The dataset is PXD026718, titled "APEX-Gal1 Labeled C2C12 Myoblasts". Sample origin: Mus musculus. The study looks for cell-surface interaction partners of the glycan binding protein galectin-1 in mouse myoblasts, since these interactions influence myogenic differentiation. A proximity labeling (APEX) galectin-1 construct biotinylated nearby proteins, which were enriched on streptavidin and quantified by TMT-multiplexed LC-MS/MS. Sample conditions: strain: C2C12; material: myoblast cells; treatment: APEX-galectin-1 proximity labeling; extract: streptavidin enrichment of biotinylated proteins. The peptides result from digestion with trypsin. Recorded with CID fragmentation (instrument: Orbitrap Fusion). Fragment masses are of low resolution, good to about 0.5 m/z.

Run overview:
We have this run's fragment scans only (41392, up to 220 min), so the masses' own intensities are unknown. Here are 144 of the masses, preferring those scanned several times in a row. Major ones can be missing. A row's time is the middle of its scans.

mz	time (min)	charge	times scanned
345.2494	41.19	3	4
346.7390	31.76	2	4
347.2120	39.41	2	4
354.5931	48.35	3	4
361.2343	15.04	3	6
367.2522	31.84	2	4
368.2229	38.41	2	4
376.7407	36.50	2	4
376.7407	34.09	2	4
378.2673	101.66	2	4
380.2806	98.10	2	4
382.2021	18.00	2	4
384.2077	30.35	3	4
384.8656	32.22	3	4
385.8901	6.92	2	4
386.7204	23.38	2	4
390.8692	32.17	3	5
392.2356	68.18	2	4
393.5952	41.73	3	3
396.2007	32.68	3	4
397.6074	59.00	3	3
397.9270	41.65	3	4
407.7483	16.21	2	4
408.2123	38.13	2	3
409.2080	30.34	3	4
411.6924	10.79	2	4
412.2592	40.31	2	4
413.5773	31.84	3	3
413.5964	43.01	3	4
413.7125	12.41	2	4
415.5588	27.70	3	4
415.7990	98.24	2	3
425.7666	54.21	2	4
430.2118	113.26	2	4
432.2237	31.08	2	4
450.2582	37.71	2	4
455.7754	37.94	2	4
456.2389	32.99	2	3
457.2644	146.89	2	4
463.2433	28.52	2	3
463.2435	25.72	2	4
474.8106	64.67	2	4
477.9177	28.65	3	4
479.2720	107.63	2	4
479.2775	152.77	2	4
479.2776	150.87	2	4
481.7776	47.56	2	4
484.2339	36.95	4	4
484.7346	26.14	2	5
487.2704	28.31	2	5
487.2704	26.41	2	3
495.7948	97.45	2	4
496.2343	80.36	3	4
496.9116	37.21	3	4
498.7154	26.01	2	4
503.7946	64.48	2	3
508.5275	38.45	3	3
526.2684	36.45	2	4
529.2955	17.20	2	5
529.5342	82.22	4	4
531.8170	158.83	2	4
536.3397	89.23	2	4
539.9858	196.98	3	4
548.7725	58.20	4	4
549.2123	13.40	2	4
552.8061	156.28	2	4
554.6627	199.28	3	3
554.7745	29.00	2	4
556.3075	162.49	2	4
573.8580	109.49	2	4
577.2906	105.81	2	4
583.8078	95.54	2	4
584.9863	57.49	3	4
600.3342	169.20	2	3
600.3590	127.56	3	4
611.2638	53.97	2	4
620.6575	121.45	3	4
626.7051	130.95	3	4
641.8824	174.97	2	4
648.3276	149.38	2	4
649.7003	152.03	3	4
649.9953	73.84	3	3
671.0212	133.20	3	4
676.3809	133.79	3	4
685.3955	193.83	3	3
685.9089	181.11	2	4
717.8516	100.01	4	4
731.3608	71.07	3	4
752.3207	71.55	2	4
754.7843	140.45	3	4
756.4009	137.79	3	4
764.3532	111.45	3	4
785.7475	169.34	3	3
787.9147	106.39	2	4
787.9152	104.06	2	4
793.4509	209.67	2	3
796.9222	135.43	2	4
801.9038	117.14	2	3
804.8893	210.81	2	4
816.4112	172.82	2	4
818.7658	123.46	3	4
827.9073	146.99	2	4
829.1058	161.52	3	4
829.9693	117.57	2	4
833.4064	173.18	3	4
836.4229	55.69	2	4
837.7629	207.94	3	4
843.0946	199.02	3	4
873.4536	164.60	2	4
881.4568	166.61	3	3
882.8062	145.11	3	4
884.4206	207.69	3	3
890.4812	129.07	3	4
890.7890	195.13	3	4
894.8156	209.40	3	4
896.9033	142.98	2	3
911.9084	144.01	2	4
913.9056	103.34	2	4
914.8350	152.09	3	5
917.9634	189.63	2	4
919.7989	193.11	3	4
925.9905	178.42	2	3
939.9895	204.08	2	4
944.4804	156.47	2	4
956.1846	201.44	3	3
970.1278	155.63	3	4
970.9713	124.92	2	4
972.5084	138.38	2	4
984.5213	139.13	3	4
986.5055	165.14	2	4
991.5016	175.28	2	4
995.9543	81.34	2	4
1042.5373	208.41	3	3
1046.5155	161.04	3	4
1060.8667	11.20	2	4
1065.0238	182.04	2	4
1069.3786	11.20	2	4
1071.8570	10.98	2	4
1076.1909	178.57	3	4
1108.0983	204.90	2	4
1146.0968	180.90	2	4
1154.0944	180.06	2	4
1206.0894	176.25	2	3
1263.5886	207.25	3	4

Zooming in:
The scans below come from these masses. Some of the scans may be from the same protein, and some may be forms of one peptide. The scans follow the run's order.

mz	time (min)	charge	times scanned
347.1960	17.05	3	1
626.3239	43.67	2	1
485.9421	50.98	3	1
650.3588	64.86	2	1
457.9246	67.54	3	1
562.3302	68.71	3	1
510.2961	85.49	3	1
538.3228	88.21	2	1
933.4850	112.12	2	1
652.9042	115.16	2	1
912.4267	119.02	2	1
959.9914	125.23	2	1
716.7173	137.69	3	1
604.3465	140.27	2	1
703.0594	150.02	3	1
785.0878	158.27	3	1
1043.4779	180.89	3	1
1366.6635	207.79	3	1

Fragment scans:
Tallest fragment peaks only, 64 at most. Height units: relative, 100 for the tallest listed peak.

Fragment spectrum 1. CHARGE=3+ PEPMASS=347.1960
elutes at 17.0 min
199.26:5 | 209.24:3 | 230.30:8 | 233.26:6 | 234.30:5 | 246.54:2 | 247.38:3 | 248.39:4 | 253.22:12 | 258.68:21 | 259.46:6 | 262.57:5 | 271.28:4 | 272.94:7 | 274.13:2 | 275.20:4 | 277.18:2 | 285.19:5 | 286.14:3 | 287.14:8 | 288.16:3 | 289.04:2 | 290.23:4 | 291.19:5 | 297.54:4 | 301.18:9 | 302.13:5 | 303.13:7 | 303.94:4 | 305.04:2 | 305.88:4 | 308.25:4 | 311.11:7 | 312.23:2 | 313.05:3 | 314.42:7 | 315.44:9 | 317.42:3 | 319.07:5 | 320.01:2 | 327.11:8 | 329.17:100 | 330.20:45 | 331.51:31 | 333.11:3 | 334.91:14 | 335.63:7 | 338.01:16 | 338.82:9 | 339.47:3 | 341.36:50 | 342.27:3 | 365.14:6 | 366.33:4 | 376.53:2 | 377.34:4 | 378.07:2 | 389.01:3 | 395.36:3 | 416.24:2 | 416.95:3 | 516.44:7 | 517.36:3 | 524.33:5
Call: [TMT6plex]-GATGFTTR
How sure: very likely, 90%
Fragment assignments:
524.33,y4
230.30,b3 2+
258.68,b4 2+
341.36,parent-H2O 3+

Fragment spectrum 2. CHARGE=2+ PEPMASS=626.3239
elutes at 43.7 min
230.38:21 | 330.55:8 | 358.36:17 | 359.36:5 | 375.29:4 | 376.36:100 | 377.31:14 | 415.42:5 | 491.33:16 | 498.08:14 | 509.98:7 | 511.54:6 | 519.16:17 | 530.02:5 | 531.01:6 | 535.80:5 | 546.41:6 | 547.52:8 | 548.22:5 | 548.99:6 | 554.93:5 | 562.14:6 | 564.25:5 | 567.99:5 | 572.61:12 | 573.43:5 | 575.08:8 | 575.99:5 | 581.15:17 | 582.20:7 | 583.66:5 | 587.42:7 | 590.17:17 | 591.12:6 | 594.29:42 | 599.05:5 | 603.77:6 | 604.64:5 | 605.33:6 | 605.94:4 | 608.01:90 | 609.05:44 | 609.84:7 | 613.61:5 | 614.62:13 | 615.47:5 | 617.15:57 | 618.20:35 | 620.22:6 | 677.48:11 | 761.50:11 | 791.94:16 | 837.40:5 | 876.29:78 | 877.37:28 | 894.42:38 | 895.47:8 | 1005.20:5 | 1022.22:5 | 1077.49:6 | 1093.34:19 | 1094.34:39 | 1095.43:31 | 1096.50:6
Call: [TMT6plex]-QGC[Carbamidomethyl]GEDK[TMT6plex]
How sure: very likely, 95%
Fragment assignments:
376.36,y1
491.33,y2
677.48,y4
837.40,y5
894.42,y6
358.36,b1
415.42,b2
575.08,b3
761.50,b5
876.29,b6
617.15,parent-H2O 2+
377.31,y1 isotope
877.37,b6 isotope
895.47,y6 isotope

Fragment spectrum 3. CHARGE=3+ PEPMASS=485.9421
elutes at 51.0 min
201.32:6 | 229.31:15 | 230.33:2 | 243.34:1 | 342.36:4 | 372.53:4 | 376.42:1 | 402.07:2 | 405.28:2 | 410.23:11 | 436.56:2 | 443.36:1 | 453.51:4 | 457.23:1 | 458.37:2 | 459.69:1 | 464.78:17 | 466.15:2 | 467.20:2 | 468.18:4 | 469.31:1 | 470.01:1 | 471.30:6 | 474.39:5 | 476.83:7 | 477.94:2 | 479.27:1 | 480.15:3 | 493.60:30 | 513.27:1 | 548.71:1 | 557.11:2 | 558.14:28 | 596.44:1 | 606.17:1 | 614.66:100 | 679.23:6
Call: VELEGGQGPGK[TMT6plex]R
How sure: near certain, 99%
Fragment assignments:
464.78,y7 2+
493.60,y8 2+
558.14,y9 2+
614.66,y10 2+
410.23,y10 3+
679.23,y11 2+
229.31,b2
342.36,b3
471.30,b4
201.32,a2
480.15,parent-H2O 3+

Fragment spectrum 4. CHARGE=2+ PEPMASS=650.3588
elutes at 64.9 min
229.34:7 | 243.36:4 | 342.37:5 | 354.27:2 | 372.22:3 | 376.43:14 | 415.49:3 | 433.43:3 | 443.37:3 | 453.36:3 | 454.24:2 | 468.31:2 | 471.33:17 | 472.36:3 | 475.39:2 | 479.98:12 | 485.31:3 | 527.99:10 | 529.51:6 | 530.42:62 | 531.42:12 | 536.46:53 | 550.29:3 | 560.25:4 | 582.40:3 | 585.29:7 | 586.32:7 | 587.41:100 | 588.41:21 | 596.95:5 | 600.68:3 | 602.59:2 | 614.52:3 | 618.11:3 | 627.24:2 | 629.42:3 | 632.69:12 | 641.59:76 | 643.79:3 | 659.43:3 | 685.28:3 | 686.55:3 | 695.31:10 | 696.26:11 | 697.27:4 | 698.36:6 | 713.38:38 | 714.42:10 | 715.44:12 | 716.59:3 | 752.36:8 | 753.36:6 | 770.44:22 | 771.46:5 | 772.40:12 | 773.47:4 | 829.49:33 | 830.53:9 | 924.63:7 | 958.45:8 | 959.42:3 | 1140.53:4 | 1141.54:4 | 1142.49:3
Against scan 3, this peptide measures about 156.10 Da lighter. Recurring here: that scan's b3 and b4. Moved by the same mass, divided by the ion's charge: scan 3's y9 2+ to 479.98 (y8 2+ here), y10 2+ to 536.46 (y9 2+ here).
Call: VELEGGQGPGK[TMT6plex]
How sure: near certain, 99%
Fragment assignments:
376.43,y1
433.43,y2
530.42,y3
587.41,y4
715.44,y5
772.40,y6
829.49,y7
958.45,y8
479.98,y8 2+
536.46,y9 2+
342.37,b3
471.33,b4
585.29,b6
713.38,b7
770.44,b8
698.36,y5-NH3
453.36,b4-H2O
695.31,b7-H2O
696.26,b7-NH3
752.36,b8-H2O
443.37,a4
641.59,parent-H2O 2+
472.36,b4 isotope
531.42,y3 isotope
588.41,y4 isotope
697.27,b7-NH3 isotope
714.42,b7 isotope
716.59,y5 isotope
771.46,b8 isotope
773.47,y6 isotope
830.53,y7 isotope
959.42,y8 isotope

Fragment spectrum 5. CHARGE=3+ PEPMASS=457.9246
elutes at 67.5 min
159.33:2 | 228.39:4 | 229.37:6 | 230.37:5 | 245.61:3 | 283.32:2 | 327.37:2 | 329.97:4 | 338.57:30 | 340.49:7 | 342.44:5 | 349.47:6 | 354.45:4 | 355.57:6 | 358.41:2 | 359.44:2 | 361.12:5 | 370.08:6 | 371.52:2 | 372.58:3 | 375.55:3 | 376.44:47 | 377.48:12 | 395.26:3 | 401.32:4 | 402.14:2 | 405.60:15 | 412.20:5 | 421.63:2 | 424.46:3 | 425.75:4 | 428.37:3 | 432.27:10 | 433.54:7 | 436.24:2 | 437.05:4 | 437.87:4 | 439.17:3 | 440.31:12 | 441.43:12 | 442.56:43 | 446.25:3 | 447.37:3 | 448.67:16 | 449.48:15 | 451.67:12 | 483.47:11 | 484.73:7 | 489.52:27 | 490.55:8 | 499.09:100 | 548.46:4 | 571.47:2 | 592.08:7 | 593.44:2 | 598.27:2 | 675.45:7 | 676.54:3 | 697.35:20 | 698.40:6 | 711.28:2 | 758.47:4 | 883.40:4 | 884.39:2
Call: HQSSGTVWLK[TMT6plex]
How sure: very likely, 95%
Fragment assignments:
376.44,y1
489.52,y2
675.45,y3
338.57,y3 2+
440.31,b4
598.27,b6
697.35,b7
883.40,b8
442.56,b8 2+
499.09,b9 2+
159.33,imm(W)
377.48,y1 isotope
490.55,y2 isotope
676.54,y3 isotope
698.40,b7 isotope
884.39,b8 isotope

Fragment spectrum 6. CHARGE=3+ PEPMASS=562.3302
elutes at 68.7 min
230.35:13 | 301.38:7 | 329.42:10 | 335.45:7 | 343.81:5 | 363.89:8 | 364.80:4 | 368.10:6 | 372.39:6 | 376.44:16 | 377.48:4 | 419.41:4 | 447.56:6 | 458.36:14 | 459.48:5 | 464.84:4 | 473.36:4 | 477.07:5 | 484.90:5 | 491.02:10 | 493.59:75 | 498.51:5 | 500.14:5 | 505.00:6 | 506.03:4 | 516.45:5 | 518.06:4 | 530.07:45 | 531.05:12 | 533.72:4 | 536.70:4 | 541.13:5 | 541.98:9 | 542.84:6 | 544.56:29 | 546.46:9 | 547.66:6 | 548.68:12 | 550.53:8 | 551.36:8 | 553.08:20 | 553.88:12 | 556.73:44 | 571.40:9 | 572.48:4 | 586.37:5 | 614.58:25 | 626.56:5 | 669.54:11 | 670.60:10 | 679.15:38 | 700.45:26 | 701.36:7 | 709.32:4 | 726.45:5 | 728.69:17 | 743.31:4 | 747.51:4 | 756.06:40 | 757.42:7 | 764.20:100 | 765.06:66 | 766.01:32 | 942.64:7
Relative to scan 3, this peptide measures about 229.16 Da heavier. Shared peaks include scan 3's y7 2+, y8 2+, y10 2+ and y11 2+. Shifted by that mass: that scan's b2 to 458.36, b3 to 571.40, b4 to 700.45.
Call: [TMT6plex]-VELEGGQGPGK[TMT6plex]R
How sure: near certain, 99%
Fragment assignments:
464.84,y7 2+
493.59,y8 2+
614.58,y10 2+
679.15,y11 2+
458.36,b2
571.40,b3
700.45,b4
757.42,b5
942.64,b7
756.06,b11 2+
669.54,y4-NH3
301.38,a1
329.42,b1 or y8 3+
548.68,b9 2+ or y9-H2O 2+
556.73,parent-H2O 3+
459.48,b2 isotope
701.36,b4 isotope

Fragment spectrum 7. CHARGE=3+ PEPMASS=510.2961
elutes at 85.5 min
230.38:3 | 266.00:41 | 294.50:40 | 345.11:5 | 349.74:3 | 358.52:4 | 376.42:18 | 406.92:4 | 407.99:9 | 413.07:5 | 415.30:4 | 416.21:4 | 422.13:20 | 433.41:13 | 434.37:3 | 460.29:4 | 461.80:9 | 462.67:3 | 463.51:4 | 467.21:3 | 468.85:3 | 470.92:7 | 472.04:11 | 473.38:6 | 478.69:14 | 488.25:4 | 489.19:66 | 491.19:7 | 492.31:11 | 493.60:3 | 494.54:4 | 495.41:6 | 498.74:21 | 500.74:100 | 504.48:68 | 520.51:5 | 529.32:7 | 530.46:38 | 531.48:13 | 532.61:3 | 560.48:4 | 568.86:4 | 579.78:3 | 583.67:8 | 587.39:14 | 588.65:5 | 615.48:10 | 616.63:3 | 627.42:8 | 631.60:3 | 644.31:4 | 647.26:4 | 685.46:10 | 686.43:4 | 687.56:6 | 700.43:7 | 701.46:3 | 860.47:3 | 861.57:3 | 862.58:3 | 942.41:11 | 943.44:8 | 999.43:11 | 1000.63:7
Against scan 4, this peptide measures about 229.16 Da heavier. The peaks in common include scan 4's y1, y2, y3 and y4. Shifted by that mass: scan 4's b4 to 700.43, b7 to 942.41, b8 to 999.43.
Call: [TMT6plex]-VELEGGQGPGK[TMT6plex]
How sure: near certain, 98%
Fragment assignments:
376.42,y1
433.41,y2
530.46,y3
266.00,y3 2+
587.39,y4
294.50,y4 2+
700.43,b4
407.99,b6 2+
942.41,b7
472.04,b7 2+
999.43,b8
500.74,b8 2+
504.48,parent-H2O 3+
434.37,y2 isotope
531.48,y3 isotope
701.46,b4 isotope

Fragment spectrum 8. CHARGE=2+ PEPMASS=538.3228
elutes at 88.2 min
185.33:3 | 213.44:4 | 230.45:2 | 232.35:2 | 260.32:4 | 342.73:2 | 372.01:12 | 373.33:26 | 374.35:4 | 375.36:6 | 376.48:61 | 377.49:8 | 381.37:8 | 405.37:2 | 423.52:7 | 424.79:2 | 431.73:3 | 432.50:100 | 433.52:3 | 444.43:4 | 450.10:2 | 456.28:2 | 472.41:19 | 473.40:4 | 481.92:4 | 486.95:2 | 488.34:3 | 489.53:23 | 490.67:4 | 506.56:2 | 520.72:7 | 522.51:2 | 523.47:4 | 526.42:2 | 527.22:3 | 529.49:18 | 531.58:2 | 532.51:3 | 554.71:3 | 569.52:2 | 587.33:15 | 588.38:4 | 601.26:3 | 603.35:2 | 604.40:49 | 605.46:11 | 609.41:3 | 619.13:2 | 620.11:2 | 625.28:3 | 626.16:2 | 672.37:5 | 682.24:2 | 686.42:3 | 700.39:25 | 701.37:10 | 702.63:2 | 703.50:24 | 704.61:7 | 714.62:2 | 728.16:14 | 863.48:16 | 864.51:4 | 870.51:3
Call: LVC[Carbamidomethyl]VDIK[TMT6plex]
How sure: near certain, 99%
Fragment assignments:
376.48,y1
489.53,y2
604.40,y3
703.50,y4
863.48,y5
432.50,y5 2+
213.44,b2
373.33,b3
587.33,b5
700.39,b6
686.42,y4-NH3
185.33,a2
472.41,b4 or y2-NH3
529.49,parent-H2O 2+
374.35,b3 isotope
377.49,y1 isotope
490.67,y2 isotope
588.38,b5 isotope
605.46,y3 isotope
701.37,b6 isotope
704.61,y4 isotope
864.51,y5 isotope

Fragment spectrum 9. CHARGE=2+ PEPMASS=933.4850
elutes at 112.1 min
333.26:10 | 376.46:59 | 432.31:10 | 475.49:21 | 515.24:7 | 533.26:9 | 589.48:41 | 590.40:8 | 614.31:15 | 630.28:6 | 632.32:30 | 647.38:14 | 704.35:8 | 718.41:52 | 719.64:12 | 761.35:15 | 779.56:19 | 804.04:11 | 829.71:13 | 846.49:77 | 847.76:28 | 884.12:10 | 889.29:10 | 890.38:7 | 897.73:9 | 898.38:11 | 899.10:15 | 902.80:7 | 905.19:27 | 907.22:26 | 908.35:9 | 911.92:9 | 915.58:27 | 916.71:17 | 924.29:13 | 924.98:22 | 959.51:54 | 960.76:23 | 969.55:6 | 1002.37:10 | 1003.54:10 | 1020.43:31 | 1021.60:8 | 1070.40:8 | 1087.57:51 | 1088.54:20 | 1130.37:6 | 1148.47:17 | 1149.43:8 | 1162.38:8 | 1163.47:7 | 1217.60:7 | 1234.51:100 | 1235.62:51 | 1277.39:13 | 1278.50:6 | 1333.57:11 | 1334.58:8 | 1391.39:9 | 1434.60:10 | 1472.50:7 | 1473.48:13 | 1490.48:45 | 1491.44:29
Call: VC[Carbamidomethyl]GDTVFQLQENVK[TMT6plex]
How sure: near certain, 99%
Fragment assignments:
376.46,y1
475.49,y2
589.48,y3
718.41,y4
846.49,y5
959.51,y6
1087.57,y7
1234.51,y8
1333.57,y9
1434.60,y10
804.04,y12 2+
884.12,y13 2+
432.31,b4
533.26,b5
632.32,b6
907.22,b8
1020.43,b9
1148.47,b10
1277.39,b11
1490.48,b13
1217.60,y8-NH3
515.24,b5-H2O
614.31,b6-H2O
761.35,b7-H2O
889.29,b8-H2O
1002.37,b9-H2O
1003.54,b9-NH3
1130.37,b10-H2O
1472.50,b13-H2O
924.29,parent-H2O 2+
590.40,y3 isotope
908.35,b8 isotope
1021.60,b9 isotope
1088.54,y7 isotope
1149.43,b10 isotope
1235.62,y8 isotope
1278.50,b11 isotope
1334.58,y9 isotope
1491.44,b13 isotope

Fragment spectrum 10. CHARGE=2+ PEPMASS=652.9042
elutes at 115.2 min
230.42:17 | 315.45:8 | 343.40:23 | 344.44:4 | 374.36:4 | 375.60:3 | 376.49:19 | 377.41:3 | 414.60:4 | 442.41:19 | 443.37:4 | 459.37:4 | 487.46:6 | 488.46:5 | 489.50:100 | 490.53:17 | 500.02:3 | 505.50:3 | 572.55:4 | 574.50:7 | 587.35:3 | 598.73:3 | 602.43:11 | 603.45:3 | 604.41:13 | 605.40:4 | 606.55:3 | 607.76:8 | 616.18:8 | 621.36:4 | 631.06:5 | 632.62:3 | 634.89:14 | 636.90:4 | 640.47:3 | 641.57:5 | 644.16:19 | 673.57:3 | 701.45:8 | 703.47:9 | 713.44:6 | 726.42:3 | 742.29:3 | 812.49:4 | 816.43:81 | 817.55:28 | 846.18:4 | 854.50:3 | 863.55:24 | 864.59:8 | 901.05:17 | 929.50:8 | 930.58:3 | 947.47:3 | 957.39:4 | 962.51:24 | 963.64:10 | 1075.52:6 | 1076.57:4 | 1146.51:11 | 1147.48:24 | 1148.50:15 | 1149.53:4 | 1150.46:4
Against scan 8, the neutral mass is about 229.16 Da heavier. The peaks in common include scan 8's y1, y2, y3, y4 and y5. Moved by the same mass: scan 8's b2 to 442.41, b3 to 602.43, b5 to 816.43, b6 to 929.50.
Call: [TMT6plex]-LVC[Carbamidomethyl]VDIK[TMT6plex]
How sure: near certain, 98%
Fragment assignments:
376.49,y1
489.50,y2
604.41,y3
703.47,y4
863.55,y5
962.51,y6
343.40,b1
442.41,b2
602.43,b3
701.45,b4
816.43,b5
929.50,b6
587.35,y3-NH3
315.45,a1
574.50,a3
644.16,parent-H2O 2+
377.41,y1 isotope
443.37,b2 isotope
490.53,y2 isotope
603.45,b3 isotope
605.40,y3 isotope
817.55,b5 isotope
864.59,y5 isotope
930.58,b6 isotope
963.64,y6 isotope

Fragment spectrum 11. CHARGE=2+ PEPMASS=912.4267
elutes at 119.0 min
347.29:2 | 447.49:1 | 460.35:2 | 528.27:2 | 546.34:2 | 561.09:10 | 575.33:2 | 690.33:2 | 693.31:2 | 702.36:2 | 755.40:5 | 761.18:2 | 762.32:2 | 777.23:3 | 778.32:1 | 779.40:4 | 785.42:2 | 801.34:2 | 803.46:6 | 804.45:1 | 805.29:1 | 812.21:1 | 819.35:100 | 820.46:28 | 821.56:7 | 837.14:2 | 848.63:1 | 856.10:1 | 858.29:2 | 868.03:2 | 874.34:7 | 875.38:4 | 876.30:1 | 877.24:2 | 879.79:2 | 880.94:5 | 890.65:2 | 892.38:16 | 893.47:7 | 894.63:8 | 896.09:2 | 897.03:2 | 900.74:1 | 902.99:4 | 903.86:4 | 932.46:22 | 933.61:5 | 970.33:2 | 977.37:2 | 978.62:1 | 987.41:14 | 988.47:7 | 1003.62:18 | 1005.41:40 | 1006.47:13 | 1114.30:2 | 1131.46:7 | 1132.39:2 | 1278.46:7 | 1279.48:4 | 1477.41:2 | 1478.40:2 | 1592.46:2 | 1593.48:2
Call: ISDTEFQALPM[Oxidation]DLDGR
How sure: very likely, 95%
Fragment assignments:
575.33,y5
819.35,y7
932.46,y8
1003.62,y9
1131.46,y10
1278.46,y11
546.34,b5
693.31,b6
892.38,b8
1005.41,b9
801.34,y7-H2O
874.34,b8-H2O
987.41,b9-H2O
820.46,y7 isotope
893.47,b8 isotope
933.61,y8 isotope
1006.47,b9 isotope
1132.39,y10 isotope
1279.48,y11 isotope

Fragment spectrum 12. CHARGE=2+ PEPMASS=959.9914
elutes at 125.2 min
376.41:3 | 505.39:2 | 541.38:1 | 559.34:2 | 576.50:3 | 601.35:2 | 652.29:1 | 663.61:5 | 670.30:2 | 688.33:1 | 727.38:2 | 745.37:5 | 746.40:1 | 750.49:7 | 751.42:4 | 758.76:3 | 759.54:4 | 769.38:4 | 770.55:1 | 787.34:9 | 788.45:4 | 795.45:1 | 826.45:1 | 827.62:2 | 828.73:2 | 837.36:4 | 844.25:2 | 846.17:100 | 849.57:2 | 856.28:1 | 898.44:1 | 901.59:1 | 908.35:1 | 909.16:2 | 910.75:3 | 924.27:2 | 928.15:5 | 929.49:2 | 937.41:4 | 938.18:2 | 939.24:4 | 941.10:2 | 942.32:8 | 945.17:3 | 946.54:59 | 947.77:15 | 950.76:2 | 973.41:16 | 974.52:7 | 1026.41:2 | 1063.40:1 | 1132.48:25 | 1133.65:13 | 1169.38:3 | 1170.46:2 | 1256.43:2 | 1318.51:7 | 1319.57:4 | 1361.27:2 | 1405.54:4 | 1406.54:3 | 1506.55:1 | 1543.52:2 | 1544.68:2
Call: VEPSTSWWPVSSAEK[TMT6plex]
How sure: near certain, 99%
Fragment assignments:
376.41,y1
576.50,y3
663.61,y4
750.49,y5
946.54,y7
1132.48,y8
1318.51,y9
1405.54,y10
846.17,y13 2+
787.34,b7
973.41,b8
1169.38,b10
769.38,b7-H2O
751.42,y5 isotope
770.55,b7-H2O isotope
788.45,b7 isotope
974.52,b8 isotope
1133.65,y8 isotope
1170.46,b10 isotope
1319.57,y9 isotope
1406.54,y10 isotope

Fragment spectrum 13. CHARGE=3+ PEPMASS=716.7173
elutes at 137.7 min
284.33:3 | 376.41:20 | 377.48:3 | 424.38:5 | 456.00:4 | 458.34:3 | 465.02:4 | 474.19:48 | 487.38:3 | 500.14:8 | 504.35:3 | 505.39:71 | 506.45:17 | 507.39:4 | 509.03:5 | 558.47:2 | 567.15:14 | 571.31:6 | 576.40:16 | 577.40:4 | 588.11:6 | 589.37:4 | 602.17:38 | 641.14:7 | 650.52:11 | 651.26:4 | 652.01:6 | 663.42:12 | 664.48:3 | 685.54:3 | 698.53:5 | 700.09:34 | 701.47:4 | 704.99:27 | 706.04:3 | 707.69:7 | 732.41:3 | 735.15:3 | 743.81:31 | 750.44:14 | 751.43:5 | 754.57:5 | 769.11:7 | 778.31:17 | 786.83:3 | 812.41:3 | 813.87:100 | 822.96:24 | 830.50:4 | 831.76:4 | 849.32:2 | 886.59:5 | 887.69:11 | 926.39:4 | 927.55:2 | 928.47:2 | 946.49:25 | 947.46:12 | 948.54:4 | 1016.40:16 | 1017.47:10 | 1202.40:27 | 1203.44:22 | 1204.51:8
Compared with scan 12, the neutral mass is about 229.16 Da heavier. Recurring here: that scan's y1, y3, y4, y5 and y7. Shifted by that mass: scan 12's b7 to 1016.40, b8 to 1202.40.
Call: [TMT6plex]-VEPSTSWWPVSSAEK[TMT6plex]
How sure: near certain, 99%
Fragment assignments:
376.41,y1
505.39,y2
576.40,y3
663.42,y4
750.44,y5
946.49,y7
474.19,y7 2+
567.15,y8 2+
458.34,b2
830.50,b6
1016.40,b7
509.03,b7 2+
1202.40,b8
602.17,b8 2+
650.52,b9 2+
700.09,b10 2+
743.81,b11 2+
487.38,y2-H2O
732.41,y5-H2O
812.41,b6-H2O
813.87,b13-H2O 2+
377.48,y1 isotope
506.45,y2 isotope
577.40,y3 isotope
664.48,y4 isotope
751.43,y5 isotope
947.46,y7 isotope
1017.47,b7 isotope
1203.44,b8 isotope

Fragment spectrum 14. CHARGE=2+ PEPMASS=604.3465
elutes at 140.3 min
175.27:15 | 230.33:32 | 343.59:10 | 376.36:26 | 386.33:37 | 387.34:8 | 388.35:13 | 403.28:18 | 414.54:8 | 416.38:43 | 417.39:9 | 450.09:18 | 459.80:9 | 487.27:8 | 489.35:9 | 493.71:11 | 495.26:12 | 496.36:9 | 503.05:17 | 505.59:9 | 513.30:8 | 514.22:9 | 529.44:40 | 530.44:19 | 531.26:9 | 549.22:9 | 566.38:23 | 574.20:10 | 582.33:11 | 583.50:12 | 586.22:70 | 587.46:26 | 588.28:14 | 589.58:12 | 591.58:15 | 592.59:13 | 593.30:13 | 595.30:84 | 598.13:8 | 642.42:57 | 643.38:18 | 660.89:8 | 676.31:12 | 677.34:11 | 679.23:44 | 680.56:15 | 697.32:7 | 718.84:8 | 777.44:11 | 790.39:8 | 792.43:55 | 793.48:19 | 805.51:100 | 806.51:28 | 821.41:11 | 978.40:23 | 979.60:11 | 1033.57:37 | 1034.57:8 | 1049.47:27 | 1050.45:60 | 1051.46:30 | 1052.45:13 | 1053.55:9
Call: [TMT6plex]-WLLYPMR
How sure: very likely, 95%
Fragment assignments:
175.27,y1
403.28,y3
566.38,y4
679.23,y5
792.43,y6
416.38,b1
529.44,b2
642.42,b3
805.51,b4
1033.57,b6
388.35,a1
595.30,parent-H2O 2+
417.39,b1 isotope
530.44,b2 isotope
643.38,b3 isotope
793.48,y6 isotope
806.51,b4 isotope
1034.57,b6 isotope

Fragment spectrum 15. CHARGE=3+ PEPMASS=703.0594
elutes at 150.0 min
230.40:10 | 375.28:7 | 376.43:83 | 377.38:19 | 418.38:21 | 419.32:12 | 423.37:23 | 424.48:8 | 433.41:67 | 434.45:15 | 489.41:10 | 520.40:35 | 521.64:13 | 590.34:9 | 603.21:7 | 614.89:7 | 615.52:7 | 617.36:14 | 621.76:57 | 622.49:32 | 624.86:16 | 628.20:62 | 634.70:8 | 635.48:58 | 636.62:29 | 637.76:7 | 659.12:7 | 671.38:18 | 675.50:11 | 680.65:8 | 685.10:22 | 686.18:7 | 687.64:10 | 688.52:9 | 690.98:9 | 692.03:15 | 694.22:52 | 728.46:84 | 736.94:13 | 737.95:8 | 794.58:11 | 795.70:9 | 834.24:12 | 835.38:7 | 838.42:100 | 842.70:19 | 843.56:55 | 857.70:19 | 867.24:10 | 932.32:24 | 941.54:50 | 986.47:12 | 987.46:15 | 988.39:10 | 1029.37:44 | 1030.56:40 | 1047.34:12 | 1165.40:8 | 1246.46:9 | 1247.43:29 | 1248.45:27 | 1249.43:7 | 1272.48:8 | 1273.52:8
Call: LIPVPANSYLGFSIDSGK[TMT6plex]
How sure: very likely, 85%
Alternative assignments: something else (long shot, 15%)
Fragment assignments:
376.43,y1
433.41,y2
635.48,y4
418.38,y6 2+
423.37,b4
680.65,b13 2+
736.94,b14 2+
838.42,b16 2+
617.36,y4-H2O
834.24,y14-H2O 2+
628.20,b12-H2O 2+
857.70,b17-H2O 2+
520.40,y3 or b5
794.58,y13 2+ or b15 2+
377.38,y1 isotope
424.48,b4 isotope
434.45,y2 isotope
636.62,y4 isotope

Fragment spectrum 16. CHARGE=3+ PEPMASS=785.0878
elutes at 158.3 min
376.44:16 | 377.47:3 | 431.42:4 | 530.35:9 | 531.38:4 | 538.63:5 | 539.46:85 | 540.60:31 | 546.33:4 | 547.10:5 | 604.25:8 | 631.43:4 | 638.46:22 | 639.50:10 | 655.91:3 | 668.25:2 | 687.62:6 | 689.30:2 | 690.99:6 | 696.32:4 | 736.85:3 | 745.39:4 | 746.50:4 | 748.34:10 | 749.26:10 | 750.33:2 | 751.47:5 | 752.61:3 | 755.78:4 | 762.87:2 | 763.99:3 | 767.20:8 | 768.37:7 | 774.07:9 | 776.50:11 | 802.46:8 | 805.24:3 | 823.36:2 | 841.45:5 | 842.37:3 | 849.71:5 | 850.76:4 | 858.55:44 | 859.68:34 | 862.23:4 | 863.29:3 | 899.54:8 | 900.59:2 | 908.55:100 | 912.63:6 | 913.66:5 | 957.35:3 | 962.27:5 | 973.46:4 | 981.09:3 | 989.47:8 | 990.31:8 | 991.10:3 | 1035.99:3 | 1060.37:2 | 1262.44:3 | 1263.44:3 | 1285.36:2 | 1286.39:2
Call: GLLFVTNIDSSDPDQLVYK[TMT6plex]
How sure: near certain, 99%
Fragment assignments:
539.46,y2
638.46,y3
751.47,y4
546.33,y7 2+
604.25,y8 2+
690.99,y10 2+
748.34,y11 2+
862.23,y13 2+
912.63,y14 2+
962.27,y15 2+
530.35,b5
631.43,b6
745.39,b7
376.44,y1 or y4 2+
858.55,b8 or b16 2+
531.38,b5 isotope
540.60,y2 isotope
639.50,y3 isotope

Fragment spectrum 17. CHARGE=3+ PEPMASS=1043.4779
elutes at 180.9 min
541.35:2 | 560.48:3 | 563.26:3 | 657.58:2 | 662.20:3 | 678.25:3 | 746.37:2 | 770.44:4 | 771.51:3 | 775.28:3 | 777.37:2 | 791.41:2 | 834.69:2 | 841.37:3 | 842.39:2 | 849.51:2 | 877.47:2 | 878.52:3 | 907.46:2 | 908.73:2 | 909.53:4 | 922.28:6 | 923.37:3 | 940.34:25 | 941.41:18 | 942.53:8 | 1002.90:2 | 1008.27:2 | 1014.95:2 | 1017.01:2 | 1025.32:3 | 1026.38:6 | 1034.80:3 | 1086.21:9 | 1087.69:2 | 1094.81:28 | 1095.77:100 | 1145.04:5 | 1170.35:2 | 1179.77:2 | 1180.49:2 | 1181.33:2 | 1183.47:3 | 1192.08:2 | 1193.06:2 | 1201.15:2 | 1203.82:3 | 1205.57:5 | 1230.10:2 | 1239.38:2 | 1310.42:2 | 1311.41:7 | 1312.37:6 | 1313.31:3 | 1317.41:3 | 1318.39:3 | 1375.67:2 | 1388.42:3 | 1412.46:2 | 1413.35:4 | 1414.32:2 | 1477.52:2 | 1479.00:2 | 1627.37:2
Call: IC[Carbamidomethyl]FSYVAVPSSYSPSVALDYMLDGDTDR
How sure: very likely, 90%
Fragment assignments:
563.26,y5
678.25,y6
1094.81,y20 2+
770.44,b6
841.37,b7
940.34,b8
1086.21,y20-H2O 2+ or y20-NH3 2+
941.41,b8 isotope

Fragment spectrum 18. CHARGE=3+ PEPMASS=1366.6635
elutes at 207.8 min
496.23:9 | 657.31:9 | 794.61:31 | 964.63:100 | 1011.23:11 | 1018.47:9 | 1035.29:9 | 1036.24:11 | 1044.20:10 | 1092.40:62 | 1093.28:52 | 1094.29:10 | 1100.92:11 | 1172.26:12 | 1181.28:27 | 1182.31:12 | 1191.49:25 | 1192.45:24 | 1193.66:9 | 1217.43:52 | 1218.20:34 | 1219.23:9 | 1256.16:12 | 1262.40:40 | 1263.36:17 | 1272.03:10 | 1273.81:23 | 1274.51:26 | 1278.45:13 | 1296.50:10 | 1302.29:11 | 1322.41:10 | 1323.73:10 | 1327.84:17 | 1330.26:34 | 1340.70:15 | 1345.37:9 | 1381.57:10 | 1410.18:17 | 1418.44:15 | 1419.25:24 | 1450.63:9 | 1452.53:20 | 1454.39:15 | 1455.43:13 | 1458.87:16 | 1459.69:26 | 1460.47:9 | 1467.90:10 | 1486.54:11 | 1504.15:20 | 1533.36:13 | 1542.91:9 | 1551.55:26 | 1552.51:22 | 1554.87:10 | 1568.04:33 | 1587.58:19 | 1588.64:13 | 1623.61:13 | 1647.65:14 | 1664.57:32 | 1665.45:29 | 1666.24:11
Call: IC[Carbamidomethyl]GSPDSM[Oxidation]FGISLAVLGDLNQDGFPDIAVGAPFDGDGK[TMT6plex]
How sure: very likely, 85%
Alternative assignments: IC[Carbamidomethyl]GSP[Oxidation]DSMFGISLAVLGDLNQDGFPDIAVGAPFDGDGK[TMT6plex] (long shot, 5%)
Fragment assignments for the leading candidate:
964.63,y7
1035.29,y8
1092.40,y9
1191.49,y10
1262.40,y11
1587.58,y14
794.61,y14 2+
1217.43,y22 2+
1274.51,y23 2+
1323.73,y24 2+
1011.23,b9
1181.28,b11
1381.57,b13
1452.53,b14
1551.55,b15
1664.57,b16
1256.16,b24 2+
1418.44,b27 2+
1454.39,b28 2+
1568.04,b31 2+
1093.28,y9 isotope
1182.31,b11 isotope
1263.36,y11 isotope
1552.51,b15 isotope
1588.64,y14 isotope
1665.45,b16 isotope

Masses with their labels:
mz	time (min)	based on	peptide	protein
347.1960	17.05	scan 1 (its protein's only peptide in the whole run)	[TMT6plex]-GATGFTTR	Prpf6 (rests on one peptide)
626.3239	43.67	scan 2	[TMT6plex]-QGC[Carbamidomethyl]GEDK[TMT6plex]	Itga7 (or a close relative)
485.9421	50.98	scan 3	VELEGGQGPGK[TMT6plex]R	Itga7
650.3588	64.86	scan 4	VELEGGQGPGK[TMT6plex]	Itga7
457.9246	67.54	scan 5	HQSSGTVWLK[TMT6plex]	Itga7
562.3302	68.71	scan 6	[TMT6plex]-VELEGGQGPGK[TMT6plex]R	Itga7
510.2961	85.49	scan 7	[TMT6plex]-VELEGGQGPGK[TMT6plex]	Itga7
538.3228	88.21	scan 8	LVC[Carbamidomethyl]VDIK[TMT6plex]	Itga7
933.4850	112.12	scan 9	VC[Carbamidomethyl]GDTVFQLQENVK[TMT6plex]	Itga7
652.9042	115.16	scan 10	[TMT6plex]-LVC[Carbamidomethyl]VDIK[TMT6plex]	Itga7
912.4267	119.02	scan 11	ISDTEFQALPM[Oxidation]DLDGR	Itga7
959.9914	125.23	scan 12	VEPSTSWWPVSSAEK[TMT6plex]	Itga7
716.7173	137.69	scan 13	[TMT6plex]-VEPSTSWWPVSSAEK[TMT6plex]	Itga7
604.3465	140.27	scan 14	[TMT6plex]-WLLYPMR	Itga7
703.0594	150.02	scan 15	LIPVPANSYLGFSIDSGK[TMT6plex]	a variant or close relative of Itga7
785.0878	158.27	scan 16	GLLFVTNIDSSDPDQLVYK[TMT6plex]	Itga7
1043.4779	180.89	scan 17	IC[Carbamidomethyl]FSYVAVPSSYSPSVALDYMLDGDTDR	Itga7
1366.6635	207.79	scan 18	IC[Carbamidomethyl]GSPDSM[Oxidation]FGISLAVLGDLNQDGFPDIAVGAPFDGDGK[TMT6plex] (site uncertain)	Itga7

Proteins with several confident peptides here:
- Scans 2, 3, 4, 5, 6, 7, 8, 9, 10, 11, 12, 13, 14, 15, 16, 17 and 18: 13 peptides of Integrin alpha-7 (Itga7, Q61738) or of its close relatives.